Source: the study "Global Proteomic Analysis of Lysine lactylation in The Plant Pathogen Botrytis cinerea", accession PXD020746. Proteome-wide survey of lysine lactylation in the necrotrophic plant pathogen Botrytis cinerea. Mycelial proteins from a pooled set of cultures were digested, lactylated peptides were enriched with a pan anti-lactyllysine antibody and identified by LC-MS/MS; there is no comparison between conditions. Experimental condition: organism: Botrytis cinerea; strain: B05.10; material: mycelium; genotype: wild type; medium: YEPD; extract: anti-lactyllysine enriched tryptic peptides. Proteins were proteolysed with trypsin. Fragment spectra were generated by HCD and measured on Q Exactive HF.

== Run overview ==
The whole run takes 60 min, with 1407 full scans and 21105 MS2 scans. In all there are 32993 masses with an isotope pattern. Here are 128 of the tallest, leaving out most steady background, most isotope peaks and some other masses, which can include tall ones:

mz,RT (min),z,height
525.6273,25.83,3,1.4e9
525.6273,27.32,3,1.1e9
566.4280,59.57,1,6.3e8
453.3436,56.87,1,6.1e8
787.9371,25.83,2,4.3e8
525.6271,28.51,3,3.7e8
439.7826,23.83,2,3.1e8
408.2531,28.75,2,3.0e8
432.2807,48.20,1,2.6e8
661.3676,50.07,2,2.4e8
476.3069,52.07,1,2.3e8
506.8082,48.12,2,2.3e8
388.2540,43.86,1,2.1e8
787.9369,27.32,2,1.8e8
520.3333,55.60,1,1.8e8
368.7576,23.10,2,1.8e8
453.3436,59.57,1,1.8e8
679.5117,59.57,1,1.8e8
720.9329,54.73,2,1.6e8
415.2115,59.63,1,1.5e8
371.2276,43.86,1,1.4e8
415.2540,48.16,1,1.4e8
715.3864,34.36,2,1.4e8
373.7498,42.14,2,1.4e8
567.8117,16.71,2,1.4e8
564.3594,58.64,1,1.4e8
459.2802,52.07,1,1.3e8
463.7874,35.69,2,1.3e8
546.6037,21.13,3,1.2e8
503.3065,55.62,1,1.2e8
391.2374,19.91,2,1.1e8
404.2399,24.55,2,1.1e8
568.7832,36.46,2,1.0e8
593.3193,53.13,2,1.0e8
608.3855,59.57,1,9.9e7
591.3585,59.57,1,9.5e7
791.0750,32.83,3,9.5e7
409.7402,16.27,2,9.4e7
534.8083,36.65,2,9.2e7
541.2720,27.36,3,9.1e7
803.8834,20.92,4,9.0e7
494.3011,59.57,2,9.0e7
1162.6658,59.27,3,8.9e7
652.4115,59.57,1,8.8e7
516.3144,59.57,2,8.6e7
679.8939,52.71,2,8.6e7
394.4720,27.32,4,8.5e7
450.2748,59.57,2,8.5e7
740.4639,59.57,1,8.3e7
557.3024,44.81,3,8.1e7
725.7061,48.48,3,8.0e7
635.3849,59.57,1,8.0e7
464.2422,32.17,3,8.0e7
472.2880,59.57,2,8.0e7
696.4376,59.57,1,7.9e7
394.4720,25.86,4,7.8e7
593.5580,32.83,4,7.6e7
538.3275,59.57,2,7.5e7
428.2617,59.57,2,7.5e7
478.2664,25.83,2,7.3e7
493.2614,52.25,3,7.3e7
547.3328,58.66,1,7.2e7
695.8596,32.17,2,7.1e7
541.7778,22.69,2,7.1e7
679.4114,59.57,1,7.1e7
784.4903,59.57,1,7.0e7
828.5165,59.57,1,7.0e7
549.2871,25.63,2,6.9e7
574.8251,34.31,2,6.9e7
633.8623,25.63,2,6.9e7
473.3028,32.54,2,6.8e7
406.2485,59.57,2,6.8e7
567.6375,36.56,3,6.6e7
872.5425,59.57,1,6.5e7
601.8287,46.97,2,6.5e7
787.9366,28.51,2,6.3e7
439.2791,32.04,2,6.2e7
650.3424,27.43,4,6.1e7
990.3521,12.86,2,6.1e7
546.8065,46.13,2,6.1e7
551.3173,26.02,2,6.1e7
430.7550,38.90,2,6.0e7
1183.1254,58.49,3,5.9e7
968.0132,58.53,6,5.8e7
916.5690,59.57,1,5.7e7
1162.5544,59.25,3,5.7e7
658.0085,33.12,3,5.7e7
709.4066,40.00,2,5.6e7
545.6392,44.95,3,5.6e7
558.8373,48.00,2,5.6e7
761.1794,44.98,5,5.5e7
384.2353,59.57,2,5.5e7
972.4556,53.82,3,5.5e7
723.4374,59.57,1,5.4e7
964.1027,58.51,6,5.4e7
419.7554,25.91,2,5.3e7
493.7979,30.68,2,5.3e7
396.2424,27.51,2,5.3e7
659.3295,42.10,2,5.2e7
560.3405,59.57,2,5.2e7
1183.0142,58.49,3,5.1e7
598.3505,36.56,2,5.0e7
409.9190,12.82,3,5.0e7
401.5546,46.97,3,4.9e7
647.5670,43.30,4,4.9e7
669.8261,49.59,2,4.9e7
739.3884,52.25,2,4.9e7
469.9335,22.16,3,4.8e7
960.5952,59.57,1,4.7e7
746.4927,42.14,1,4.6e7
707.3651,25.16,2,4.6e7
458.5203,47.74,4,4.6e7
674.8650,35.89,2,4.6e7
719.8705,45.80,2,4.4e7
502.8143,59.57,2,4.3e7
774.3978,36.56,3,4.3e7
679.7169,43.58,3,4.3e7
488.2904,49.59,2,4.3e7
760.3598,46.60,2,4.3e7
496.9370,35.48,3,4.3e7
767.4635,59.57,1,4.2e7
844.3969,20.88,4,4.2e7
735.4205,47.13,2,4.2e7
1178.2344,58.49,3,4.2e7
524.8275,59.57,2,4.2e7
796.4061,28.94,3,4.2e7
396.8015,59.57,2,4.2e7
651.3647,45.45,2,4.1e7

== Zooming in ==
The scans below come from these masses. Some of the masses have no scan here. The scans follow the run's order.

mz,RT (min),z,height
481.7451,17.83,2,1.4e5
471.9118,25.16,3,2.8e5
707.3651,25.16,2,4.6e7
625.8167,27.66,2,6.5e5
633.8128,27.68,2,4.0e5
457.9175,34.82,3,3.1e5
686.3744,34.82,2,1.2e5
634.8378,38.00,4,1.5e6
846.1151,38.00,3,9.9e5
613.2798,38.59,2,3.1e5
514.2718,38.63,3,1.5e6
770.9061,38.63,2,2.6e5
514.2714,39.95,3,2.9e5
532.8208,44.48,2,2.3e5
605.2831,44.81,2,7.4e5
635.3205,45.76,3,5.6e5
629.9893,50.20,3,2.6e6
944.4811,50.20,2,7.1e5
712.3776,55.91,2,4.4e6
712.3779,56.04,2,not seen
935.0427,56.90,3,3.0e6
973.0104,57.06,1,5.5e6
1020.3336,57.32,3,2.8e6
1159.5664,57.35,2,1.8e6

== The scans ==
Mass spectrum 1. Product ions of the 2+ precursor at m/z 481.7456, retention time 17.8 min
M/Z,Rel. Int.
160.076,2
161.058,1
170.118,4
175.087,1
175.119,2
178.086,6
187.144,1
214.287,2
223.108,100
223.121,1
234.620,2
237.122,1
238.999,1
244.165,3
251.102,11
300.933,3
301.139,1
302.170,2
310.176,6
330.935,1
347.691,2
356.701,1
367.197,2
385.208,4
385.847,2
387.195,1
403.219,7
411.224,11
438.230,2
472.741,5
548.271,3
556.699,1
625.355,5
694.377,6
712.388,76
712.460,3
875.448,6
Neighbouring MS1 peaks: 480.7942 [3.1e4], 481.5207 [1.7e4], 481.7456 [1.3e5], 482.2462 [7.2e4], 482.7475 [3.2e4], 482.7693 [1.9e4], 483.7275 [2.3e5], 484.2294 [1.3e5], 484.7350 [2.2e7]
Match: SYSK[hydroxyisobutyryl]TYK
Match confidence: 90%
Annotation: y2 (310.18) | y3 (411.22) | y4 (625.36) | y5 (712.39) | y5++ (356.70) | y6 (875.45) | y6++ (438.23) | b2 (251.10) | y5-H2O (694.38) | y5-H2O++ (347.69) | a2 (223.11) | parent-H2O++ (472.74) | internal SK[hydroxyisobutyryl] (302.17) | internal SK[hydroxyisobutyryl]T-H2O (385.21) | internal SK[hydroxyisobutyryl]T (403.22)

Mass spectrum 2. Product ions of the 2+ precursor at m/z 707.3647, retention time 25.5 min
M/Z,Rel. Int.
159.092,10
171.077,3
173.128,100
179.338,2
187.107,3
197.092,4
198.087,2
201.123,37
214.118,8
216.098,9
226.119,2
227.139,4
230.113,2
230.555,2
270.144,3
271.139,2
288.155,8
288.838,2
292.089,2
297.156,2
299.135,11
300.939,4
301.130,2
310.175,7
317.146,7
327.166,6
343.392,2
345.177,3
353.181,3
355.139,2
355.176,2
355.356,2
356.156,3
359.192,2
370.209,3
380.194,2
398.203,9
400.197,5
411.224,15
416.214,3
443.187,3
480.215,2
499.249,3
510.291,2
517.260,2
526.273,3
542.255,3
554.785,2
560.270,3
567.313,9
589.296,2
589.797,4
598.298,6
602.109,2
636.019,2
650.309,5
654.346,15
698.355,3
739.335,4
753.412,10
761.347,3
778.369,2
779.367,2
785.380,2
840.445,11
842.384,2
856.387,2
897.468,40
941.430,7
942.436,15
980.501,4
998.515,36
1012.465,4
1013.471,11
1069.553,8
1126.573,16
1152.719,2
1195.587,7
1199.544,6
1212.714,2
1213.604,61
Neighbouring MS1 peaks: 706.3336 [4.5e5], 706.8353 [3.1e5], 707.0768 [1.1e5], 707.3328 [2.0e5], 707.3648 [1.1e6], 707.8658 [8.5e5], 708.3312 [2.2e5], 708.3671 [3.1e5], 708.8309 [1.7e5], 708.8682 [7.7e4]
Match: TVSGATGSVSGVTYK
Match confidence: 99%
Annotation: y2 (310.18) | y3 (411.22) | y4 (510.29) | y5 (567.31) | y6 (654.35) | y7 (753.41) | y8 (840.45) | y9 (897.47) | y10 (998.52) | y11 (1069.55) | y12 (1126.57) | y13 (1213.60) | b2 (201.12) | b3 (288.16) | b4 (345.18) | b5 (416.21) | b6 (517.26) | y10-H2O (980.50) | y11-H2O++ (526.27) | y12-H2O++ (554.79) | y13-H2O (1195.59) | y13-H2O++ (598.30) | b3-H2O (270.14) | b4-H2O (327.17) | b5-H2O (398.20) | b6-H2O (499.25) | a2 (173.13) | parent-H2O++ (698.36) | internal VS (187.11) | internal SGA-H2O (198.09) | internal SGA (216.10) | internal GAT (230.11) | internal SGAT (317.15)
Looks chimeric with: VNWAYQSNTSNK (2+, m/z 706.33): b2 (214.12) | b3 (400.20) | y6 (650.31) | y7 (778.37) | y8 (941.43) | y9 (1012.47)

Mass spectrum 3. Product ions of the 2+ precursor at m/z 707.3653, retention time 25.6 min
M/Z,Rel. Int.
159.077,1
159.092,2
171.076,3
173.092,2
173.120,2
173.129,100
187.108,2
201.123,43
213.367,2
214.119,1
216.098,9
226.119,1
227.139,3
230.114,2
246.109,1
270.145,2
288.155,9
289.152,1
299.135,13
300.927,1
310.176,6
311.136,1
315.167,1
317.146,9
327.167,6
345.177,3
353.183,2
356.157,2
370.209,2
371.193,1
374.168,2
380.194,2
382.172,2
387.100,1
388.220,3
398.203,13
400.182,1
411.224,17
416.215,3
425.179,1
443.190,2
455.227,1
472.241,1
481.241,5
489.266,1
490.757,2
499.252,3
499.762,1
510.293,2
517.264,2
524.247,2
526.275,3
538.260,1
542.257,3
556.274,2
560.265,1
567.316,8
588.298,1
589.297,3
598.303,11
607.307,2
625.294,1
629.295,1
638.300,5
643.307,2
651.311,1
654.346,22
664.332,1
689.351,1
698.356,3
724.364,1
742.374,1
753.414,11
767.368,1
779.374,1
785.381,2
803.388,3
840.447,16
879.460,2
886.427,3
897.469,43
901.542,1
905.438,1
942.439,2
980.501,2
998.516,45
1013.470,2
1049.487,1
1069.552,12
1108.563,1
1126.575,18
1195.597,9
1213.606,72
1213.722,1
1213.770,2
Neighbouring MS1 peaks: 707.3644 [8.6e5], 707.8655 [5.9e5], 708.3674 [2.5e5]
The same precursor as scan 2 and at about the same time. Shared peaks include that scan's y6, y7, y8, y9, y10, y11, y12 and y13.
Match: TVSGATGSVSGVTYK
Match confidence: 99%
Annotation: y2 (310.18) | y3 (411.22) | y4 (510.29) | y5 (567.32) | y6 (654.35) | y7 (753.41) | y8 (840.45) | y9 (897.47) | y10 (998.52) | y10++ (499.76) | y11 (1069.55) | y12 (1126.58) | y13 (1213.61) | y13++ (607.31) | b2 (201.12) | b3 (288.16) | b4 (345.18) | b5 (416.22) | b6 (517.26) | y9-H2O (879.46) | y10-H2O (980.50) | y10-H2O++ (490.76) | y11-H2O++ (526.28) | y12-H2O (1108.56) | y13-H2O (1195.60) | y13-H2O++ (598.30) | b3-H2O (270.15) | b4-H2O (327.17) | b5-H2O (398.20) | b6-H2O (499.25) | b7-H2O (556.27) | b8-H2O (643.31) | b9-H2O (742.37) | b11-H2O (886.43) | a2 (173.13) | a5 (388.22) | a6 (489.27) | parent-H2O++ (698.36) | internal TG (159.08) | internal AT (173.09) | internal VS (187.11) | internal SGA (216.10) | internal GAT (230.11) | internal TGS (246.11) | internal VSGA (315.17) | internal SGAT (317.15)

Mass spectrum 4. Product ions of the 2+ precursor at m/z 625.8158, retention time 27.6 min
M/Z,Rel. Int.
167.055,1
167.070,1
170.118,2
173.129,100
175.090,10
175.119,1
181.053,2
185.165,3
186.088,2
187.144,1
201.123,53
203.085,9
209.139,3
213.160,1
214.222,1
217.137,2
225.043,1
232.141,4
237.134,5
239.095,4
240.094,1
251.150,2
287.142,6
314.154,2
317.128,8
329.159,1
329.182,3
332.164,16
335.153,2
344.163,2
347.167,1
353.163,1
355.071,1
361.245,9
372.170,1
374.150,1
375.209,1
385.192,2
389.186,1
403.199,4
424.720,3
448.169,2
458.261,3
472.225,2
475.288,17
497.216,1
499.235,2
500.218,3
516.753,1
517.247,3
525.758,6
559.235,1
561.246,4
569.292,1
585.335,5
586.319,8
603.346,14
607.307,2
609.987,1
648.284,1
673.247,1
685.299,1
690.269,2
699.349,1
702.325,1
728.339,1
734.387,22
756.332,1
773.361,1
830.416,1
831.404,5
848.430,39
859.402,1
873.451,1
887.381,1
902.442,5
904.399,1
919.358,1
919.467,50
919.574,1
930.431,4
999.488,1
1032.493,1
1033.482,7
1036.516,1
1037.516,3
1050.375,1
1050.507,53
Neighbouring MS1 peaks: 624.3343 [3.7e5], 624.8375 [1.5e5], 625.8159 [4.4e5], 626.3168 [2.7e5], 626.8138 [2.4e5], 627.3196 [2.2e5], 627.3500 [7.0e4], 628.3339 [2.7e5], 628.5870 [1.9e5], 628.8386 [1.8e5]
Match: SIMANMQNK[hydroxyisobutyryl]K
Match confidence: 80%
Could also be: SIMANMQNKK[hydroxyisobutyryl] (10%)
These differ only in where the modification sits.
Annotation, assuming the first: y2 (361.25) | y3 (475.29) | y4 (603.35) | y5 (734.39) | y6 (848.43) | y6++ (424.72) | y7 (919.47) | y8 (1050.51) | y8++ (525.76) | b2 (201.12) | b3 (332.16) | b4 (403.20) | b5 (517.25) | b6 (648.28) | y3-NH3 (458.26) | y4-H2O (585.34) | y4-NH3 (586.32) | y6-NH3 (831.40) | y7-NH3 (902.44) | y8-NH3 (1033.48) | b3-H2O (314.15) | b4-H2O (385.19) | b5-H2O (499.24) | b5-NH3 (500.22) | a2 (173.13) | a4 (375.21) | internal MA-CO (175.09) | internal AN (186.09) | internal MA (203.09) | internal MAN (317.13) | internal NK[hydroxyisobutyryl] (329.18) | internal NMQ (374.15) | internal MANM (448.17)

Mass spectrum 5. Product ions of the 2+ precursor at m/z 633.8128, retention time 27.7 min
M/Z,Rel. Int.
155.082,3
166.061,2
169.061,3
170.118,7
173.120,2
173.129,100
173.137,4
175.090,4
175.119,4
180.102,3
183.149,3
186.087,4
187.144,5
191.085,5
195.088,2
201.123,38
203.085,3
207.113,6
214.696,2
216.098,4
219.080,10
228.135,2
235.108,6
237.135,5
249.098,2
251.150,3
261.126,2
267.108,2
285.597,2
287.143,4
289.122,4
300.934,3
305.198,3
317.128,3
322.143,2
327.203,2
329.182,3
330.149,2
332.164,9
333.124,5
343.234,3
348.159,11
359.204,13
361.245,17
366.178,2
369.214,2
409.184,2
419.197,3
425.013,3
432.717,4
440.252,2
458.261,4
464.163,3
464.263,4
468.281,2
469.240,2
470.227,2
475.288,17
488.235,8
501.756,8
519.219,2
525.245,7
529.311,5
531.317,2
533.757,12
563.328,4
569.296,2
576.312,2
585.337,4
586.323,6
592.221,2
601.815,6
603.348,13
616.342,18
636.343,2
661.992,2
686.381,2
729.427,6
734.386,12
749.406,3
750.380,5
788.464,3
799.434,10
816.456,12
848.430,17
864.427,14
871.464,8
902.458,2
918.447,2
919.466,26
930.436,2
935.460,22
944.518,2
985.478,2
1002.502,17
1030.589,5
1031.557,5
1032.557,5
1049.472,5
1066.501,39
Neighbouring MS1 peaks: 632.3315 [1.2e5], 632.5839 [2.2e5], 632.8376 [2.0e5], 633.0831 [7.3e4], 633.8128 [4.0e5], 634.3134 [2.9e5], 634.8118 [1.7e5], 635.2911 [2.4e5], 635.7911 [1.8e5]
Match: SIM[Oxidation]ANMQNK[hydroxyisobutyryl]K
Match confidence: 45%
Could also be: SIM[Oxidation]ANMQNKK[hydroxyisobutyryl] (35%); SIMANM[Oxidation]QNK[hydroxyisobutyryl]K (5%)
These differ only in where the modification sits.
Annotation, assuming the first: y2 (361.25) | y3 (475.29) | y4 (603.35) | y5 (734.39) | y6 (848.43) | y7 (919.47) | y8 (1066.50) | y8++ (533.76) | b2 (201.12) | b3 (348.16) | b4 (419.20) | y2-H2O (343.23) | y3-NH3 (458.26) | y4-H2O (585.34) | y4-NH3 (586.32) | y8-CH4SO (1002.50) | y8-NH3 (1049.47) | y8-CH4SO++ (501.76) | y8-NH3++ (525.25) | b3-H2O (330.15) | b5-CH4SO (469.24) | a2 (173.13) | parent-CH4SO++ (601.82) | internal AN (186.09) | internal M[Oxidation]A-CO (191.09) | internal M[Oxidation]A (219.08) | internal IM[Oxidation] (261.13) | internal ANM (317.13) | internal NK[hydroxyisobutyryl] (329.18) | internal IM[Oxidation]A (332.16) | internal M[Oxidation]AN (333.12) | internal M[Oxidation]ANM (464.16)

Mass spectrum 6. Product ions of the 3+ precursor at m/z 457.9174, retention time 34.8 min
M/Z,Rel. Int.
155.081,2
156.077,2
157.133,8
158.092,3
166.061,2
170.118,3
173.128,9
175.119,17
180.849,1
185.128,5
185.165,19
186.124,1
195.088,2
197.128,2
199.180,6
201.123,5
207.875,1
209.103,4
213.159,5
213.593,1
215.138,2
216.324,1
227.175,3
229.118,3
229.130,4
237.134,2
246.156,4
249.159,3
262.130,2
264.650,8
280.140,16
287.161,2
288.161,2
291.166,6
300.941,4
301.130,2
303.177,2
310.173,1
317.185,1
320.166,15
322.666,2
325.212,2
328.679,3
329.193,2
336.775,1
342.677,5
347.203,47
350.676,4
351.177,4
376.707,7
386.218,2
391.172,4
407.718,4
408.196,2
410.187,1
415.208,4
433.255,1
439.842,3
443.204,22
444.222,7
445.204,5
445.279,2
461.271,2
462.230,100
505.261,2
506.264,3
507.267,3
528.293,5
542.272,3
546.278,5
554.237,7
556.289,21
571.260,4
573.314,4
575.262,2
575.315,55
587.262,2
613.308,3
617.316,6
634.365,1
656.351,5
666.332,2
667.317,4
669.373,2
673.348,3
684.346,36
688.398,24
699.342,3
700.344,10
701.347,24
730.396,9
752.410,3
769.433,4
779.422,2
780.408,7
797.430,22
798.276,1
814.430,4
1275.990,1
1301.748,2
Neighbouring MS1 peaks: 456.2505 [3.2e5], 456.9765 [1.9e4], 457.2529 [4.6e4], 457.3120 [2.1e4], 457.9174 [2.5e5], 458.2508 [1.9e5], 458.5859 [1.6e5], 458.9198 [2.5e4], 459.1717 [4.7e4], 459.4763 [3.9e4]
Match: AAHYIQLLDTAR
Match confidence: 99%
Annotation: y1 (175.12) | y2 (246.16) | y3 (347.20) | y4 (462.23) | y5 (575.32) | y5++ (288.16) | y6 (688.40) | b3 (280.14) | b4 (443.20) | b5 (556.29) | b6 (684.35) | b6++ (342.68) | b7 (797.43) | y1-NH3 (158.09) | y2-NH3 (229.13) | y3-H2O (329.19) | y4-H2O (444.22) | y4-NH3 (445.20) | b3-H2O (262.13) | b6-H2O (666.33) | b6-NH3 (667.32) | b7-H2O (779.42) | b7-NH3 (780.41) | a4 (415.21) | a5 (528.29) | a6 (656.35) | a7 (769.43) | internal LL-CO (199.18) | internal LD-CO (201.12) | internal AH (209.10) | internal LL (227.18) | internal LD (229.12) | internal HY (301.13) | internal HYIQ (542.27)

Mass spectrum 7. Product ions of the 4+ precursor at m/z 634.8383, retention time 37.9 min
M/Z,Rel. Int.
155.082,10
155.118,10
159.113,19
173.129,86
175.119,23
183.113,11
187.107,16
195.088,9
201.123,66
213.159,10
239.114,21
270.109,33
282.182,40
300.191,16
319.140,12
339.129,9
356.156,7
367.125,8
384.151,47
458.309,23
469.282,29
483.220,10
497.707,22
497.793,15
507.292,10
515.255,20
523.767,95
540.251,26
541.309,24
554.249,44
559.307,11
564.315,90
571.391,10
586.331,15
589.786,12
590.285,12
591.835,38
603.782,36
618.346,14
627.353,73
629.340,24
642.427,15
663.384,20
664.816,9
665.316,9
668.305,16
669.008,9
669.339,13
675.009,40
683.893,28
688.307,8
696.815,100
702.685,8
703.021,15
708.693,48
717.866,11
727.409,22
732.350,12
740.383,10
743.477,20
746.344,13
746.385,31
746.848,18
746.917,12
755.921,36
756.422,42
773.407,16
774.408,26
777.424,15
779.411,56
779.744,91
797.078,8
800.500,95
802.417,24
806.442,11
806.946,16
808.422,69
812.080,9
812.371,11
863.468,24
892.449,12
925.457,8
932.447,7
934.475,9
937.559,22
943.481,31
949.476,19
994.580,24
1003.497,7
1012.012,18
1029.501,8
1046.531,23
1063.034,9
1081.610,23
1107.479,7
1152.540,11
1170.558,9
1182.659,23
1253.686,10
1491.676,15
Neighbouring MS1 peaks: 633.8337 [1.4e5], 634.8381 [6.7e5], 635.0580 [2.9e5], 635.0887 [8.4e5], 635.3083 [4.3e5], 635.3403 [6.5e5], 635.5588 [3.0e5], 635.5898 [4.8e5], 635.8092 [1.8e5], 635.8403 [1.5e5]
Match: LSVLTHC[Carbamidomethyl]NTGSLATSGHGTALGIIR
Match confidence: 99%
Annotation: y1 (175.12) | y4 (458.31) | y5 (571.39) | y6 (642.43) | y7 (743.48) | y8 (800.50) | y9 (937.56) | y9++ (469.28) | y10 (994.58) | y10++ (497.79) | y11 (1081.61) | y11++ (541.31) | y12 (1182.66) | y12++ (591.84) | y13 (1253.69) | y13++ (627.35) | y14++ (683.89) | y15++ (727.41) | y16++ (755.92) | y17++ (806.44) | y18++ (863.47) | y19++ (943.48) | y20++ (1012.01) | y20+++ (675.01) | y21+++ (708.69) | y22+++ (746.39) | y23+++ (779.41) | y24+++ (808.42) | b2 (201.12) | b3 (300.19) | b8 (925.46) | b11 (1170.56) | y13-H2O++ (618.35) | y16-H2O++ (746.92) | y19-H2O++ (934.48) | y20-NH3++ (1003.50) | b2-H2O (183.11) | b3-H2O (282.18) | b11-H2O (1152.54) | a2 (173.13) | internal GH (195.09) | internal VL (213.16) | internal TH (239.11) | y16++ iso1 (756.42) | y23+++ iso1 (779.74) | y17++ iso1 (806.95)
Looks chimeric with: SVEM[Oxidation]HHEQLVEGVPGDNVGFNVK (4+, m/z 635.06): b2 (187.11) | y4 (507.29) | y5 (564.32) | y6 (663.38) | y7 (777.42) | y8 (892.45) | y9 (949.48) | y10 (1046.53)

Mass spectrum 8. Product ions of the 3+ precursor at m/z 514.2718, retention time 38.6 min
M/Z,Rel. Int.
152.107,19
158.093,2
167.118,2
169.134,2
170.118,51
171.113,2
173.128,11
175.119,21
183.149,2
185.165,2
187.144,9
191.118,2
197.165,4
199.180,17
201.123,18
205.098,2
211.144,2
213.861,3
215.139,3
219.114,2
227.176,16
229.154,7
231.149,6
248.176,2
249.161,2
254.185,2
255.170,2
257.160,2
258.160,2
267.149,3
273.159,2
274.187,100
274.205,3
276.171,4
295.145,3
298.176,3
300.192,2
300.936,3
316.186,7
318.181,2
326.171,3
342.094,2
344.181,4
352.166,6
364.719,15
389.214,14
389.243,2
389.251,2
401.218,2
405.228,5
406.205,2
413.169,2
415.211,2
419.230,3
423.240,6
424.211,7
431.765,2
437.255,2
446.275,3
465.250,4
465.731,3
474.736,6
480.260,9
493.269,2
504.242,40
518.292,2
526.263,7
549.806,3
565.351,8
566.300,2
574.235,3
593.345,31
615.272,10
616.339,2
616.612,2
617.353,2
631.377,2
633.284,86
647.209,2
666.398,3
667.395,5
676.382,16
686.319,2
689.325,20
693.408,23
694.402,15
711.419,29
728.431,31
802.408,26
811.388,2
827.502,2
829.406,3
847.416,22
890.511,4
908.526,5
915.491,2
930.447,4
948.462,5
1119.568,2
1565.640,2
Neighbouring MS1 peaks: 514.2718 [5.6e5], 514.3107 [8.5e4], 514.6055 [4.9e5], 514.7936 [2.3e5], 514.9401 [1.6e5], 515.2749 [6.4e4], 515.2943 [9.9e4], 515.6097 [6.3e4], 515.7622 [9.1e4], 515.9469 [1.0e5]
Match: KFFGLTK[hydroxyisobutyryl]EDDVR
Match confidence: 90%
Annotation: y1 (175.12) | y2 (274.19) | y3 (389.21) | y4 (504.24) | y5 (633.28) | y6 (847.42) | y6++ (424.21) | y7 (948.46) | y7++ (474.74) | b2 (276.17) | b3 (423.24) | b4 (480.26) | b5 (593.35) | b7 (908.53) | y1-NH3 (158.09) | y2-NH3 (257.16) | y5-H2O (615.27) | y6-H2O (829.41) | y6-H2O++ (415.21) | y7-H2O (930.45) | y7-H2O++ (465.73) | b2-H2O (258.16) | b3-H2O (405.23) | b6-H2O (676.38) | b7-H2O (890.51) | a2 (248.18) | a5 (565.35) | internal GL (171.11) | internal LT-CO (187.14) | internal FG (205.10) | internal LT (215.14) | internal FF-CO (267.15) | internal FF (295.15) | internal TK[hydroxyisobutyryl]-H2O (298.18) | internal TK[hydroxyisobutyryl] (316.19) | internal FGL (318.18) | internal K[hydroxyisobutyryl]E-H2O (326.17) | internal K[hydroxyisobutyryl]E (344.18) | internal FFG (352.17) | internal FGLT (419.23) | internal FFGL (465.25) | internal K[hydroxyisobutyryl]EDD (574.24)

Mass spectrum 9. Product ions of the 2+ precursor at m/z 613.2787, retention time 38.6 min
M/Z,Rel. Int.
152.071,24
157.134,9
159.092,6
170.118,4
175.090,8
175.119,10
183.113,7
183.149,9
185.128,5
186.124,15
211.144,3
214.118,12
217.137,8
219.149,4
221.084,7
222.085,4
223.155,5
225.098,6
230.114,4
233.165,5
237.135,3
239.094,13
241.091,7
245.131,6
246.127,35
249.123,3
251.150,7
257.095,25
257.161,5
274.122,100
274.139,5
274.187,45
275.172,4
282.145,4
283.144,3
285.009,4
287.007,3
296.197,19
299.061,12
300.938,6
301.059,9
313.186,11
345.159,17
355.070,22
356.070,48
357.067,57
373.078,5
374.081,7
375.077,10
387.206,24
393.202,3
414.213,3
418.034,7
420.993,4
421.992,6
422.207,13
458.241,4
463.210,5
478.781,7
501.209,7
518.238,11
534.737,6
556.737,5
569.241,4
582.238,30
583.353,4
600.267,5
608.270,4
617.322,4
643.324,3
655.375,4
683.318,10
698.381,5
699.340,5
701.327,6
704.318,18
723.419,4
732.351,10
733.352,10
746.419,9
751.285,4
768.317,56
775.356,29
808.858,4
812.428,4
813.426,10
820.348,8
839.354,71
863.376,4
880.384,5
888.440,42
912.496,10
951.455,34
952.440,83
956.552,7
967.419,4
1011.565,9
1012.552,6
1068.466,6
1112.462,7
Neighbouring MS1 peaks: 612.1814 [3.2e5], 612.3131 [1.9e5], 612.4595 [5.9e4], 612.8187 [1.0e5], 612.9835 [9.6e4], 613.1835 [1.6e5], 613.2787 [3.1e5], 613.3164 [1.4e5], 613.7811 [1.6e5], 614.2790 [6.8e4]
Match: LC[Carbamidomethyl]LAWC[Carbamidomethyl]M[Oxidation]QK
Match confidence: 99%
Annotation: y2 (275.17) | y3 (422.21) | y4 (582.24) | y5 (768.32) | y6 (839.35) | y7 (952.44) | y8 (1112.46) | y8++ (556.74) | b2 (274.12) | b3 (387.21) | b4 (458.24) | y2-H2O (257.16) | y4-CH4SO (518.24) | y5-CH4SO (704.32) | y5-NH3 (751.29) | y6-CH4SO (775.36) | y7-CH4SO (888.44) | a2 (246.13) | internal C[Carbamidomethyl]LA (345.16) | Imm-W (159.09)

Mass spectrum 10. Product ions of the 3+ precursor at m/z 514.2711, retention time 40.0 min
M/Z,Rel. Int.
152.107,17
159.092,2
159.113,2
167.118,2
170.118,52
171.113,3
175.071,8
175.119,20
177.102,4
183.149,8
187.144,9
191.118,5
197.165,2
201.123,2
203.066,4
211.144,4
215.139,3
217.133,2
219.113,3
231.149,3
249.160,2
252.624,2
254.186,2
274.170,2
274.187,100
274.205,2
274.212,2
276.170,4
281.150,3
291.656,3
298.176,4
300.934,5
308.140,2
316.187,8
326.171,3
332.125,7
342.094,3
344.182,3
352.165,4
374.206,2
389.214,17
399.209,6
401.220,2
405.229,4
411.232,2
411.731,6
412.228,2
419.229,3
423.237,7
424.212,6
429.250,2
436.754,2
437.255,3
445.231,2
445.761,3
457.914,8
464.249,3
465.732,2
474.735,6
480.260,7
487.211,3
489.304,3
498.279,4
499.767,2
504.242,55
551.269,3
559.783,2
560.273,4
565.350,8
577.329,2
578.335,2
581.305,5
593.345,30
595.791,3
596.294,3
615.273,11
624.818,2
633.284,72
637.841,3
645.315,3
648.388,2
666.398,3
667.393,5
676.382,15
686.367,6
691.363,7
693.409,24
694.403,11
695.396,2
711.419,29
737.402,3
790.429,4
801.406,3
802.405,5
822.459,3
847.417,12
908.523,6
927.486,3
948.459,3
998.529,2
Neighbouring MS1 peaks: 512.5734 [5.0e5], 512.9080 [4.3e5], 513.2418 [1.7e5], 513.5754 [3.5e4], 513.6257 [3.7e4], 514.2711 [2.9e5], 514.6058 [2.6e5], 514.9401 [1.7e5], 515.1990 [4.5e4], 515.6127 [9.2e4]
Same precursor as scan 8. Shared peaks include scan 8's y2, y3, y4, y5, y6, y6++, y7 and y7++.
Match: KFFGLTK[hydroxyisobutyryl]EDDVR
Match confidence: 90%
Annotation: y1 (175.12) | y2 (274.19) | y3 (389.21) | y4 (504.24) | y4++ (252.62) | y5 (633.28) | y6 (847.42) | y6++ (424.21) | y7 (948.46) | y7++ (474.74) | y9++ (559.78) | b2 (276.17) | b3 (423.24) | b4 (480.26) | b5 (593.35) | b7 (908.52) | y4-NH3 (487.21) | y5-H2O (615.27) | y5-H2O++ (308.14) | y7-H2O++ (465.73) | y9-NH3++ (551.27) | b3-H2O (405.23) | b6-H2O (676.38) | b7-H2O++ (445.76) | a5 (565.35) | internal GL (171.11) | internal LT-CO (187.14) | internal LT (215.14) | internal TK[hydroxyisobutyryl]-H2O (298.18) | internal TK[hydroxyisobutyryl] (316.19) | internal K[hydroxyisobutyryl]E-H2O (326.17) | internal K[hydroxyisobutyryl]E (344.18) | internal FFG (352.17) | internal FGLT (419.23) | internal TK[hydroxyisobutyryl]E (445.23)

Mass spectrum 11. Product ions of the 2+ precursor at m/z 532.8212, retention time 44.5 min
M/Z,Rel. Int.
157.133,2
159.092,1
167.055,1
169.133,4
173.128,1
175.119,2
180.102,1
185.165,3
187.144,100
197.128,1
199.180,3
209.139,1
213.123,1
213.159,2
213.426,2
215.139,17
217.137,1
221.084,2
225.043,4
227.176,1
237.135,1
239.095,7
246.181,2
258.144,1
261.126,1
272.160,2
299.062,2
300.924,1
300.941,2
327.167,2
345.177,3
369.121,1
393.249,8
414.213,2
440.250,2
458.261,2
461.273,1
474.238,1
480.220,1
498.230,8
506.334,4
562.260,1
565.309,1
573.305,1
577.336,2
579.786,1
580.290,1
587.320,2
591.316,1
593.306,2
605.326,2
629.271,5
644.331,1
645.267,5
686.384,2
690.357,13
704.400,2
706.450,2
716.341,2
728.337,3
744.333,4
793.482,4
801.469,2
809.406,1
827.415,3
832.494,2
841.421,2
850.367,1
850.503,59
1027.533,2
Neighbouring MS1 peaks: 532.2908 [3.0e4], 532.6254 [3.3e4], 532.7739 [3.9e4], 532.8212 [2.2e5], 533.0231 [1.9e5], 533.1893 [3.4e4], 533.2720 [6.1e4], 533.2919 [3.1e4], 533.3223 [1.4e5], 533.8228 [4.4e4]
Match: TIGSSIIFVK
Match confidence: 99%
Annotation: y2 (246.18) | y3 (393.25) | y4 (506.33) | y6 (706.45) | y7 (793.48) | y8 (850.50) | b2 (215.14) | b3 (272.16) | y8-H2O (832.49) | b2-H2O (197.13) | a2 (187.14) | internal II-CO (199.18) | internal II (227.18) | internal IGS (258.14) | internal IGSS (345.18) | internal SIIF (461.27)

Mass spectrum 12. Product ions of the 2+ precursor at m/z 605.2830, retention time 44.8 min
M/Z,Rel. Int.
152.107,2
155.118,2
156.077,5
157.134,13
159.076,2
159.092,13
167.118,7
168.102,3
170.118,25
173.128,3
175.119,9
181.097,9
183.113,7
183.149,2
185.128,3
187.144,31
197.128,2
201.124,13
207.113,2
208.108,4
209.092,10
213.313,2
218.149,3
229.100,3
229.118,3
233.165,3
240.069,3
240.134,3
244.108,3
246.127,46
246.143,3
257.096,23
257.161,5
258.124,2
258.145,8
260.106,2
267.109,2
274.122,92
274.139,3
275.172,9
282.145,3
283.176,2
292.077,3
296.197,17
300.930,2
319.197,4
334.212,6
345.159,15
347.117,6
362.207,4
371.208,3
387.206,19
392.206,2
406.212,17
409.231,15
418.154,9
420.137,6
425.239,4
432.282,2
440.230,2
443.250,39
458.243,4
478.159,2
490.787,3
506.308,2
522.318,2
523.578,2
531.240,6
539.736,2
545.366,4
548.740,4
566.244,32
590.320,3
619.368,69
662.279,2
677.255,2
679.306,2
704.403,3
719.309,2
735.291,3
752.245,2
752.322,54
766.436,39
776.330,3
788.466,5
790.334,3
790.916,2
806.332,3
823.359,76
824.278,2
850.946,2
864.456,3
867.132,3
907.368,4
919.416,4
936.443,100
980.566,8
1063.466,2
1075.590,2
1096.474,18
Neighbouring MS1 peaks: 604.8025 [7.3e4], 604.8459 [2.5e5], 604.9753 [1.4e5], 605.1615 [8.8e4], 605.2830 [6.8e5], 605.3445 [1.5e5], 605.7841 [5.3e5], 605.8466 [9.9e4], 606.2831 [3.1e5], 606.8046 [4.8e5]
Relative to scan 9, the neutral mass is about 15.99 Da lighter. Recurring here: scan 9's b2, b3, b4 and y2. Shifted by that mass: scan 9's y3 to 406.21, y4 to 566.24, y5 to 752.32, y6 to 823.36, y7 to 936.44.
Match: LC[Carbamidomethyl]LAWC[Carbamidomethyl]MQK
Match confidence: 99%
Annotation: y2 (275.17) | y3 (406.21) | y4 (566.24) | y5 (752.32) | y6 (823.36) | y7 (936.44) | y8 (1096.47) | y8++ (548.74) | b2 (274.12) | b3 (387.21) | b4 (458.24) | y2-H2O (257.16) | y2-NH3 (258.15) | y5-NH3 (735.29) | y6-NH3 (806.33) | y7-NH3 (919.42) | b4-H2O (440.23) | a2 (246.13) | internal LA-CO (157.13) | internal LA (185.13) | internal AW (258.12) | internal MQ (260.11) | internal C[Carbamidomethyl]M (292.08) | internal C[Carbamidomethyl]LA (345.16) | internal WC[Carbamidomethyl] (347.12) | internal LAW (371.21) | internal AWC[Carbamidomethyl] (418.15) | internal C[Carbamidomethyl]MQ (420.14) | internal WC[Carbamidomethyl]M (478.16) | internal C[Carbamidomethyl]LAW (531.24) | Imm-W (159.09)

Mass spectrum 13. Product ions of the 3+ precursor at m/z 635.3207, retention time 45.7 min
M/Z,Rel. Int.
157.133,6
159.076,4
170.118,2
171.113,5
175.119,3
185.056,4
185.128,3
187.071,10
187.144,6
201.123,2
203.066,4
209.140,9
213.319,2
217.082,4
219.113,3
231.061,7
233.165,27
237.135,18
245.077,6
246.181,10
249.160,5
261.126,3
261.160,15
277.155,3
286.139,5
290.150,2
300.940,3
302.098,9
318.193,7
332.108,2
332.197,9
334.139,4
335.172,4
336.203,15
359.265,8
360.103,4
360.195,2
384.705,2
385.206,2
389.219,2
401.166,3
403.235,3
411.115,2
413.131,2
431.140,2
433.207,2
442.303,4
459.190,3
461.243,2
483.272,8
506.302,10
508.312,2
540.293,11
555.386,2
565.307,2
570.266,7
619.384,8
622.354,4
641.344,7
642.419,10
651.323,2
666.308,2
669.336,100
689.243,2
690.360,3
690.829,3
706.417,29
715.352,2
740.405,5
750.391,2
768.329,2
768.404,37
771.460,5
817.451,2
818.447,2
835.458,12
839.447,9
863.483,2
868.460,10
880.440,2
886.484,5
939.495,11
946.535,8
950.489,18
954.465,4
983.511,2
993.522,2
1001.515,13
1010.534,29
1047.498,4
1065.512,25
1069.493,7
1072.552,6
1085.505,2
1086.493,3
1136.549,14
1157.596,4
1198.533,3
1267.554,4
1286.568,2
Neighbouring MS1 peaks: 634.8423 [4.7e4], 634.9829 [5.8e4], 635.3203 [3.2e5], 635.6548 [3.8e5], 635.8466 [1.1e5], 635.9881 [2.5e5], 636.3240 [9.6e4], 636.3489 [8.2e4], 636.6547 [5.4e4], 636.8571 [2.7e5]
Match: HVVFGEVADDESLM[Oxidation]IVK
Match confidence: 99%
Annotation: y2 (246.18) | y3 (359.27) | y4 (506.30) | y5 (619.38) | y6 (706.42) | y7 (835.46) | y8 (950.49) | y9 (1065.51) | y10 (1136.55) | b2 (237.14) | b3 (336.20) | b4 (483.27) | b5 (540.29) | b6 (669.34) | b6++ (335.17) | b7 (768.40) | b7++ (384.71) | b8 (839.45) | b9 (954.47) | b10 (1069.49) | b11 (1198.53) | y4-CH4SO (442.30) | y5-CH4SO (555.39) | y6-CH4SO (642.42) | y7-CH4SO (771.46) | y7-H2O (817.45) | y8-CH4SO (886.48) | y9-CH4SO (1001.52) | y9-H2O (1047.50) | y10-CH4SO (1072.55) | b3-H2O (318.19) | b6-H2O (651.32) | b7-H2O (750.39) | b12-H2O (1267.55) | b13-H2O++ (690.83) | a2 (209.14) | a6 (641.34) | a7 (740.41) | internal GE-CO (159.08) | internal VA (171.11) | internal GE (187.07) | internal SL (201.12) | internal DD-CO (203.07) | internal ES (217.08) | internal DD (231.06) | internal DE (245.08) | internal LM[Oxidation] (261.13) | internal GEV (286.14) | internal ADD (302.10) | internal DES (332.11) | internal FGE (334.14) | internal DDE (360.10) | internal M[Oxidation]IV (360.20) | internal VADD (401.17) | internal VVFG (403.24) | internal ADDE (431.14) | internal VFGE (433.21) | internal SLM[Oxidation]I (461.24)

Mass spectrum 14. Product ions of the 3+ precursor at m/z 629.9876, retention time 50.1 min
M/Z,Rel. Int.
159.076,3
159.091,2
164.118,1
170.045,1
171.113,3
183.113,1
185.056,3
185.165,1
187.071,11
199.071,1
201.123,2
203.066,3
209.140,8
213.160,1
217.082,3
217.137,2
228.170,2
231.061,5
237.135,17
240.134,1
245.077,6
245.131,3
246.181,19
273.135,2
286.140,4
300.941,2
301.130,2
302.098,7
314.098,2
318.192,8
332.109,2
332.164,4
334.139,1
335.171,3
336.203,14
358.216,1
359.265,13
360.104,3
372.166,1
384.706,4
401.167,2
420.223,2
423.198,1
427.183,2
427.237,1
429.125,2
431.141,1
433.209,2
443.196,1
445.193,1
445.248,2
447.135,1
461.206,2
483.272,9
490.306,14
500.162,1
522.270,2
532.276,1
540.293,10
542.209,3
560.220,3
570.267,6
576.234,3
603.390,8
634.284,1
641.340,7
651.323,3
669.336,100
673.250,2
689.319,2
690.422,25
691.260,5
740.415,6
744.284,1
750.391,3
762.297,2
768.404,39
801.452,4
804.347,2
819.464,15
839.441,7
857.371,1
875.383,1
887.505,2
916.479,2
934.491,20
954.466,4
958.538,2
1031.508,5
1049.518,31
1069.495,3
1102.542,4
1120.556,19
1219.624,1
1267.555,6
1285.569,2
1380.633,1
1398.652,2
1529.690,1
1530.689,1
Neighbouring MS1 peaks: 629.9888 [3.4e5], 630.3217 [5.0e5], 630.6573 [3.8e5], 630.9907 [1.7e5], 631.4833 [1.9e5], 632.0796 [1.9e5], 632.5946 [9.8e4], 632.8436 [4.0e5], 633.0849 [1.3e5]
Compared with scan 13, the neutral mass is about 16.00 Da lighter. The peaks in common include scan 13's b6++, b7, b7++, b8, b9, b10, y2 and y3. Shifted by that mass: scan 13's y4 to 490.31, y5 to 603.39, y6 to 690.42, y7 to 819.46, y8 to 934.49.
Match: HVVFGEVADDESLMIVK
Match confidence: 99%
Annotation: y2 (246.18) | y3 (359.27) | y4 (490.31) | y5 (603.39) | y6 (690.42) | y7 (819.46) | y8 (934.49) | y9 (1049.52) | y10 (1120.56) | y11 (1219.62) | b2 (237.14) | b3 (336.20) | b4 (483.27) | b5 (540.29) | b6 (669.34) | b6++ (335.17) | b7 (768.40) | b7++ (384.71) | b8 (839.44) | b8++ (420.22) | b9 (954.47) | b10 (1069.50) | b12 (1285.57) | b13 (1398.65) | b14 (1529.69) | y2-H2O (228.17) | y7-H2O (801.45) | y8-H2O (916.48) | y9-H2O (1031.51) | y10-H2O (1102.54) | b3-H2O (318.19) | b6-H2O (651.32) | b7-H2O (750.39) | b12-H2O (1267.56) | b12-H2O++ (634.28) | b13-H2O (1380.63) | a2 (209.14) | a6 (641.34) | internal GE-CO (159.08) | internal VA (171.11) | internal SL-H2O (183.11) | internal IV-CO (185.17) | internal GE (187.07) | internal ES-H2O (199.07) | internal SL (201.12) | internal DD-CO (203.07) | internal IV (213.16) | internal ES (217.08) | internal LM-CO (217.14) | internal DD (231.06) | internal DE (245.08) | internal LM (245.13) | internal GEV (286.14) | internal ADD (302.10) | internal DES-H2O (314.10) | internal DES (332.11) | internal SLM (332.16) | internal FGE (334.14) | internal LMI (358.22) | internal DDE (360.10) | internal VADD (401.17) | internal ADDE (431.14) | internal VFGE (433.21) | internal DESL (445.19) | internal SLMI (445.25) | internal DDES (447.14) | internal ESLM (461.21) | b14 iso1 (1530.69)

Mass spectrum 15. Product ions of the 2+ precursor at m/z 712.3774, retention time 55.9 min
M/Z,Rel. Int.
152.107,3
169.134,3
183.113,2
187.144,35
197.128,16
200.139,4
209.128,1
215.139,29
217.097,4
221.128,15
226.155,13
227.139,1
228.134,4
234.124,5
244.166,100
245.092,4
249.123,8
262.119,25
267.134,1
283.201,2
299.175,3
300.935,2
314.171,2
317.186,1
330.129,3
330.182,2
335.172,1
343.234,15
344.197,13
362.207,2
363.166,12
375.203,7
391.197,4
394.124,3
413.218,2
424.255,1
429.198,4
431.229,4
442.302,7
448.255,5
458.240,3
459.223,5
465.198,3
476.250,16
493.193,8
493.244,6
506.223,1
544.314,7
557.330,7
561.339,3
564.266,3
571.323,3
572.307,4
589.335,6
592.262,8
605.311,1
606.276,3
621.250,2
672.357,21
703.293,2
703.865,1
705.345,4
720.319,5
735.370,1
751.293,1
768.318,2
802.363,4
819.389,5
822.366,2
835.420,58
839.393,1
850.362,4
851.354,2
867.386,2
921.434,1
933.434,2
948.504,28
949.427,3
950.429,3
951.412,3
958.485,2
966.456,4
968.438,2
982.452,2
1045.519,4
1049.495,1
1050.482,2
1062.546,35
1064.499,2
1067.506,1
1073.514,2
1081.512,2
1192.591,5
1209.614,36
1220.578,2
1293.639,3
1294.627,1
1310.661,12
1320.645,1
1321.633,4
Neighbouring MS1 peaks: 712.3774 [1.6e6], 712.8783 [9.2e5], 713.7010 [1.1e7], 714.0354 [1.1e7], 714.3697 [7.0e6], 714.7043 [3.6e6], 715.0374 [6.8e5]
Match: ITFNLYDDVVPK
Match confidence: 99%
Annotation: y2 (244.17) | y3 (343.23) | y4 (442.30) | y5 (557.33) | y6 (672.36) | y7 (835.42) | y8 (948.50) | y9 (1062.55) | y10 (1209.61) | y10++ (605.31) | y11 (1310.66) | b2 (215.14) | b3 (362.21) | b4 (476.25) | b5 (589.34) | b8 (982.45) | b9 (1081.51) | y2-H2O (226.16) | y2-NH3 (227.14) | y9-NH3 (1045.52) | y10-NH3 (1192.59) | y11-NH3 (1293.64) | b2-H2O (197.13) | b3-H2O (344.20) | b4-H2O (458.24) | b4-NH3 (459.22) | b5-H2O (571.32) | b5-NH3 (572.31) | b6-NH3 (735.37) | b9-NH3 (1064.50) | a2 (187.14) | a4 (448.26) | a5 (561.34) | parent-NH3++ (703.87) | internal NL-CO (200.14) | internal TF-CO (221.13) | internal NL (228.13) | internal FN-CO (234.12) | internal TF (249.12) | internal FN (262.12) | internal DVV (314.17) | internal DDV (330.13) | internal TFN (363.17) | internal FNL (375.20) | internal NLY (391.20) | internal YDD (394.12) | internal DDVV (429.20) | internal YDDV (493.19) | internal NLYD (506.22)

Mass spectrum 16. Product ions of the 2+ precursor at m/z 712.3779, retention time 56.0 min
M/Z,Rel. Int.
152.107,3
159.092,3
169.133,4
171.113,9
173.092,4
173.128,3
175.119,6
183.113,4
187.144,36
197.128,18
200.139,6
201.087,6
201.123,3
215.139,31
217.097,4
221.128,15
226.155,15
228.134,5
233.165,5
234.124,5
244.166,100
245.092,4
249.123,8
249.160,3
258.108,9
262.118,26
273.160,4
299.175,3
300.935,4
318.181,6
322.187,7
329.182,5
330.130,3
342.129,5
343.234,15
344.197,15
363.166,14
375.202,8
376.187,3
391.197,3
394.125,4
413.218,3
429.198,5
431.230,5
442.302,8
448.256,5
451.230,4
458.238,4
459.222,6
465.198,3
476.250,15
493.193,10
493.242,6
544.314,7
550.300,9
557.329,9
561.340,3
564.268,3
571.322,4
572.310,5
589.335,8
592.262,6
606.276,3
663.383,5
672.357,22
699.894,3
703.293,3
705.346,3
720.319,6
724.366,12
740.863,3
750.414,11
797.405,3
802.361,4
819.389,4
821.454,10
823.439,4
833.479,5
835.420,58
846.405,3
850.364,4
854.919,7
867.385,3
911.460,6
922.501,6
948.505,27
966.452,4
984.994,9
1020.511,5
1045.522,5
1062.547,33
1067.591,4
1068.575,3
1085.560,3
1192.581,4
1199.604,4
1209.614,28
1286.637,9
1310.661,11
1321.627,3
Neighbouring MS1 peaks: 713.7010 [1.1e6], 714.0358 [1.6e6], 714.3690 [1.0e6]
The same precursor as scan 15 and at about the same time. The peaks in common include scan 15's y4, y5, y6, y7, y8, y9, y10 and y11.
Match: ITFNLYDDVVPK
Match confidence: 99%
Annotation: y2 (244.17) | y3 (343.23) | y4 (442.30) | y5 (557.33) | y6 (672.36) | y7 (835.42) | y8 (948.51) | y9 (1062.55) | y10 (1209.61) | y11 (1310.66) | b2 (215.14) | b4 (476.25) | b5 (589.34) | y2-H2O (226.16) | y9-NH3 (1045.52) | y10-NH3 (1192.58) | b2-H2O (197.13) | b3-H2O (344.20) | b4-H2O (458.24) | b4-NH3 (459.22) | b5-H2O (571.32) | b5-NH3 (572.31) | a2 (187.14) | a4 (448.26) | a5 (561.34) | internal NL-CO (200.14) | internal TF-CO (221.13) | internal NL (228.13) | internal FN-CO (234.12) | internal TF (249.12) | internal FN (262.12) | internal DDV (330.13) | internal TFN (363.17) | internal FNL (375.20) | internal NLY (391.20) | internal YDD (394.13) | internal DDVV (429.20) | internal YDDV (493.19)

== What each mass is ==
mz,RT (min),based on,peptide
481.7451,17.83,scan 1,SYSK[hydroxyisobutyryl]TYK
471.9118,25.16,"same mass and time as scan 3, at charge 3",TVSGATGSVSGVTYK
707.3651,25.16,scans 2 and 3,TVSGATGSVSGVTYK
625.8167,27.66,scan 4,SIMANMQNK[hydroxyisobutyryl]K (site uncertain)
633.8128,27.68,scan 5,SIM[Oxidation]ANMQNK[hydroxyisobutyryl]K (site uncertain)
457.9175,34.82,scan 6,AAHYIQLLDTAR
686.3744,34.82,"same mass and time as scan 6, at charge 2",AAHYIQLLDTAR
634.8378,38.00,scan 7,LSVLTHC[Carbamidomethyl]NTGSLATSGHGTALGIIR
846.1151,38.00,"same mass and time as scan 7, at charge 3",LSVLTHC[Carbamidomethyl]NTGSLATSGHGTALGIIR
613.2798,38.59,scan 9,LC[Carbamidomethyl]LAWC[Carbamidomethyl]M[Oxidation]QK
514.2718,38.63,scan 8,KFFGLTK[hydroxyisobutyryl]EDDVR
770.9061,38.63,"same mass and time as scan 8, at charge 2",KFFGLTK[hydroxyisobutyryl]EDDVR
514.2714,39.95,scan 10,KFFGLTK[hydroxyisobutyryl]EDDVR
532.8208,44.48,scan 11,TIGSSIIFVK
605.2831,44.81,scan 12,LC[Carbamidomethyl]LAWC[Carbamidomethyl]MQK
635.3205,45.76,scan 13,HVVFGEVADDESLM[Oxidation]IVK
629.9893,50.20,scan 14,HVVFGEVADDESLMIVK
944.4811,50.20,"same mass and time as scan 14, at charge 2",HVVFGEVADDESLMIVK
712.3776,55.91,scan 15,ITFNLYDDVVPK
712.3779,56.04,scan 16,ITFNLYDDVVPK
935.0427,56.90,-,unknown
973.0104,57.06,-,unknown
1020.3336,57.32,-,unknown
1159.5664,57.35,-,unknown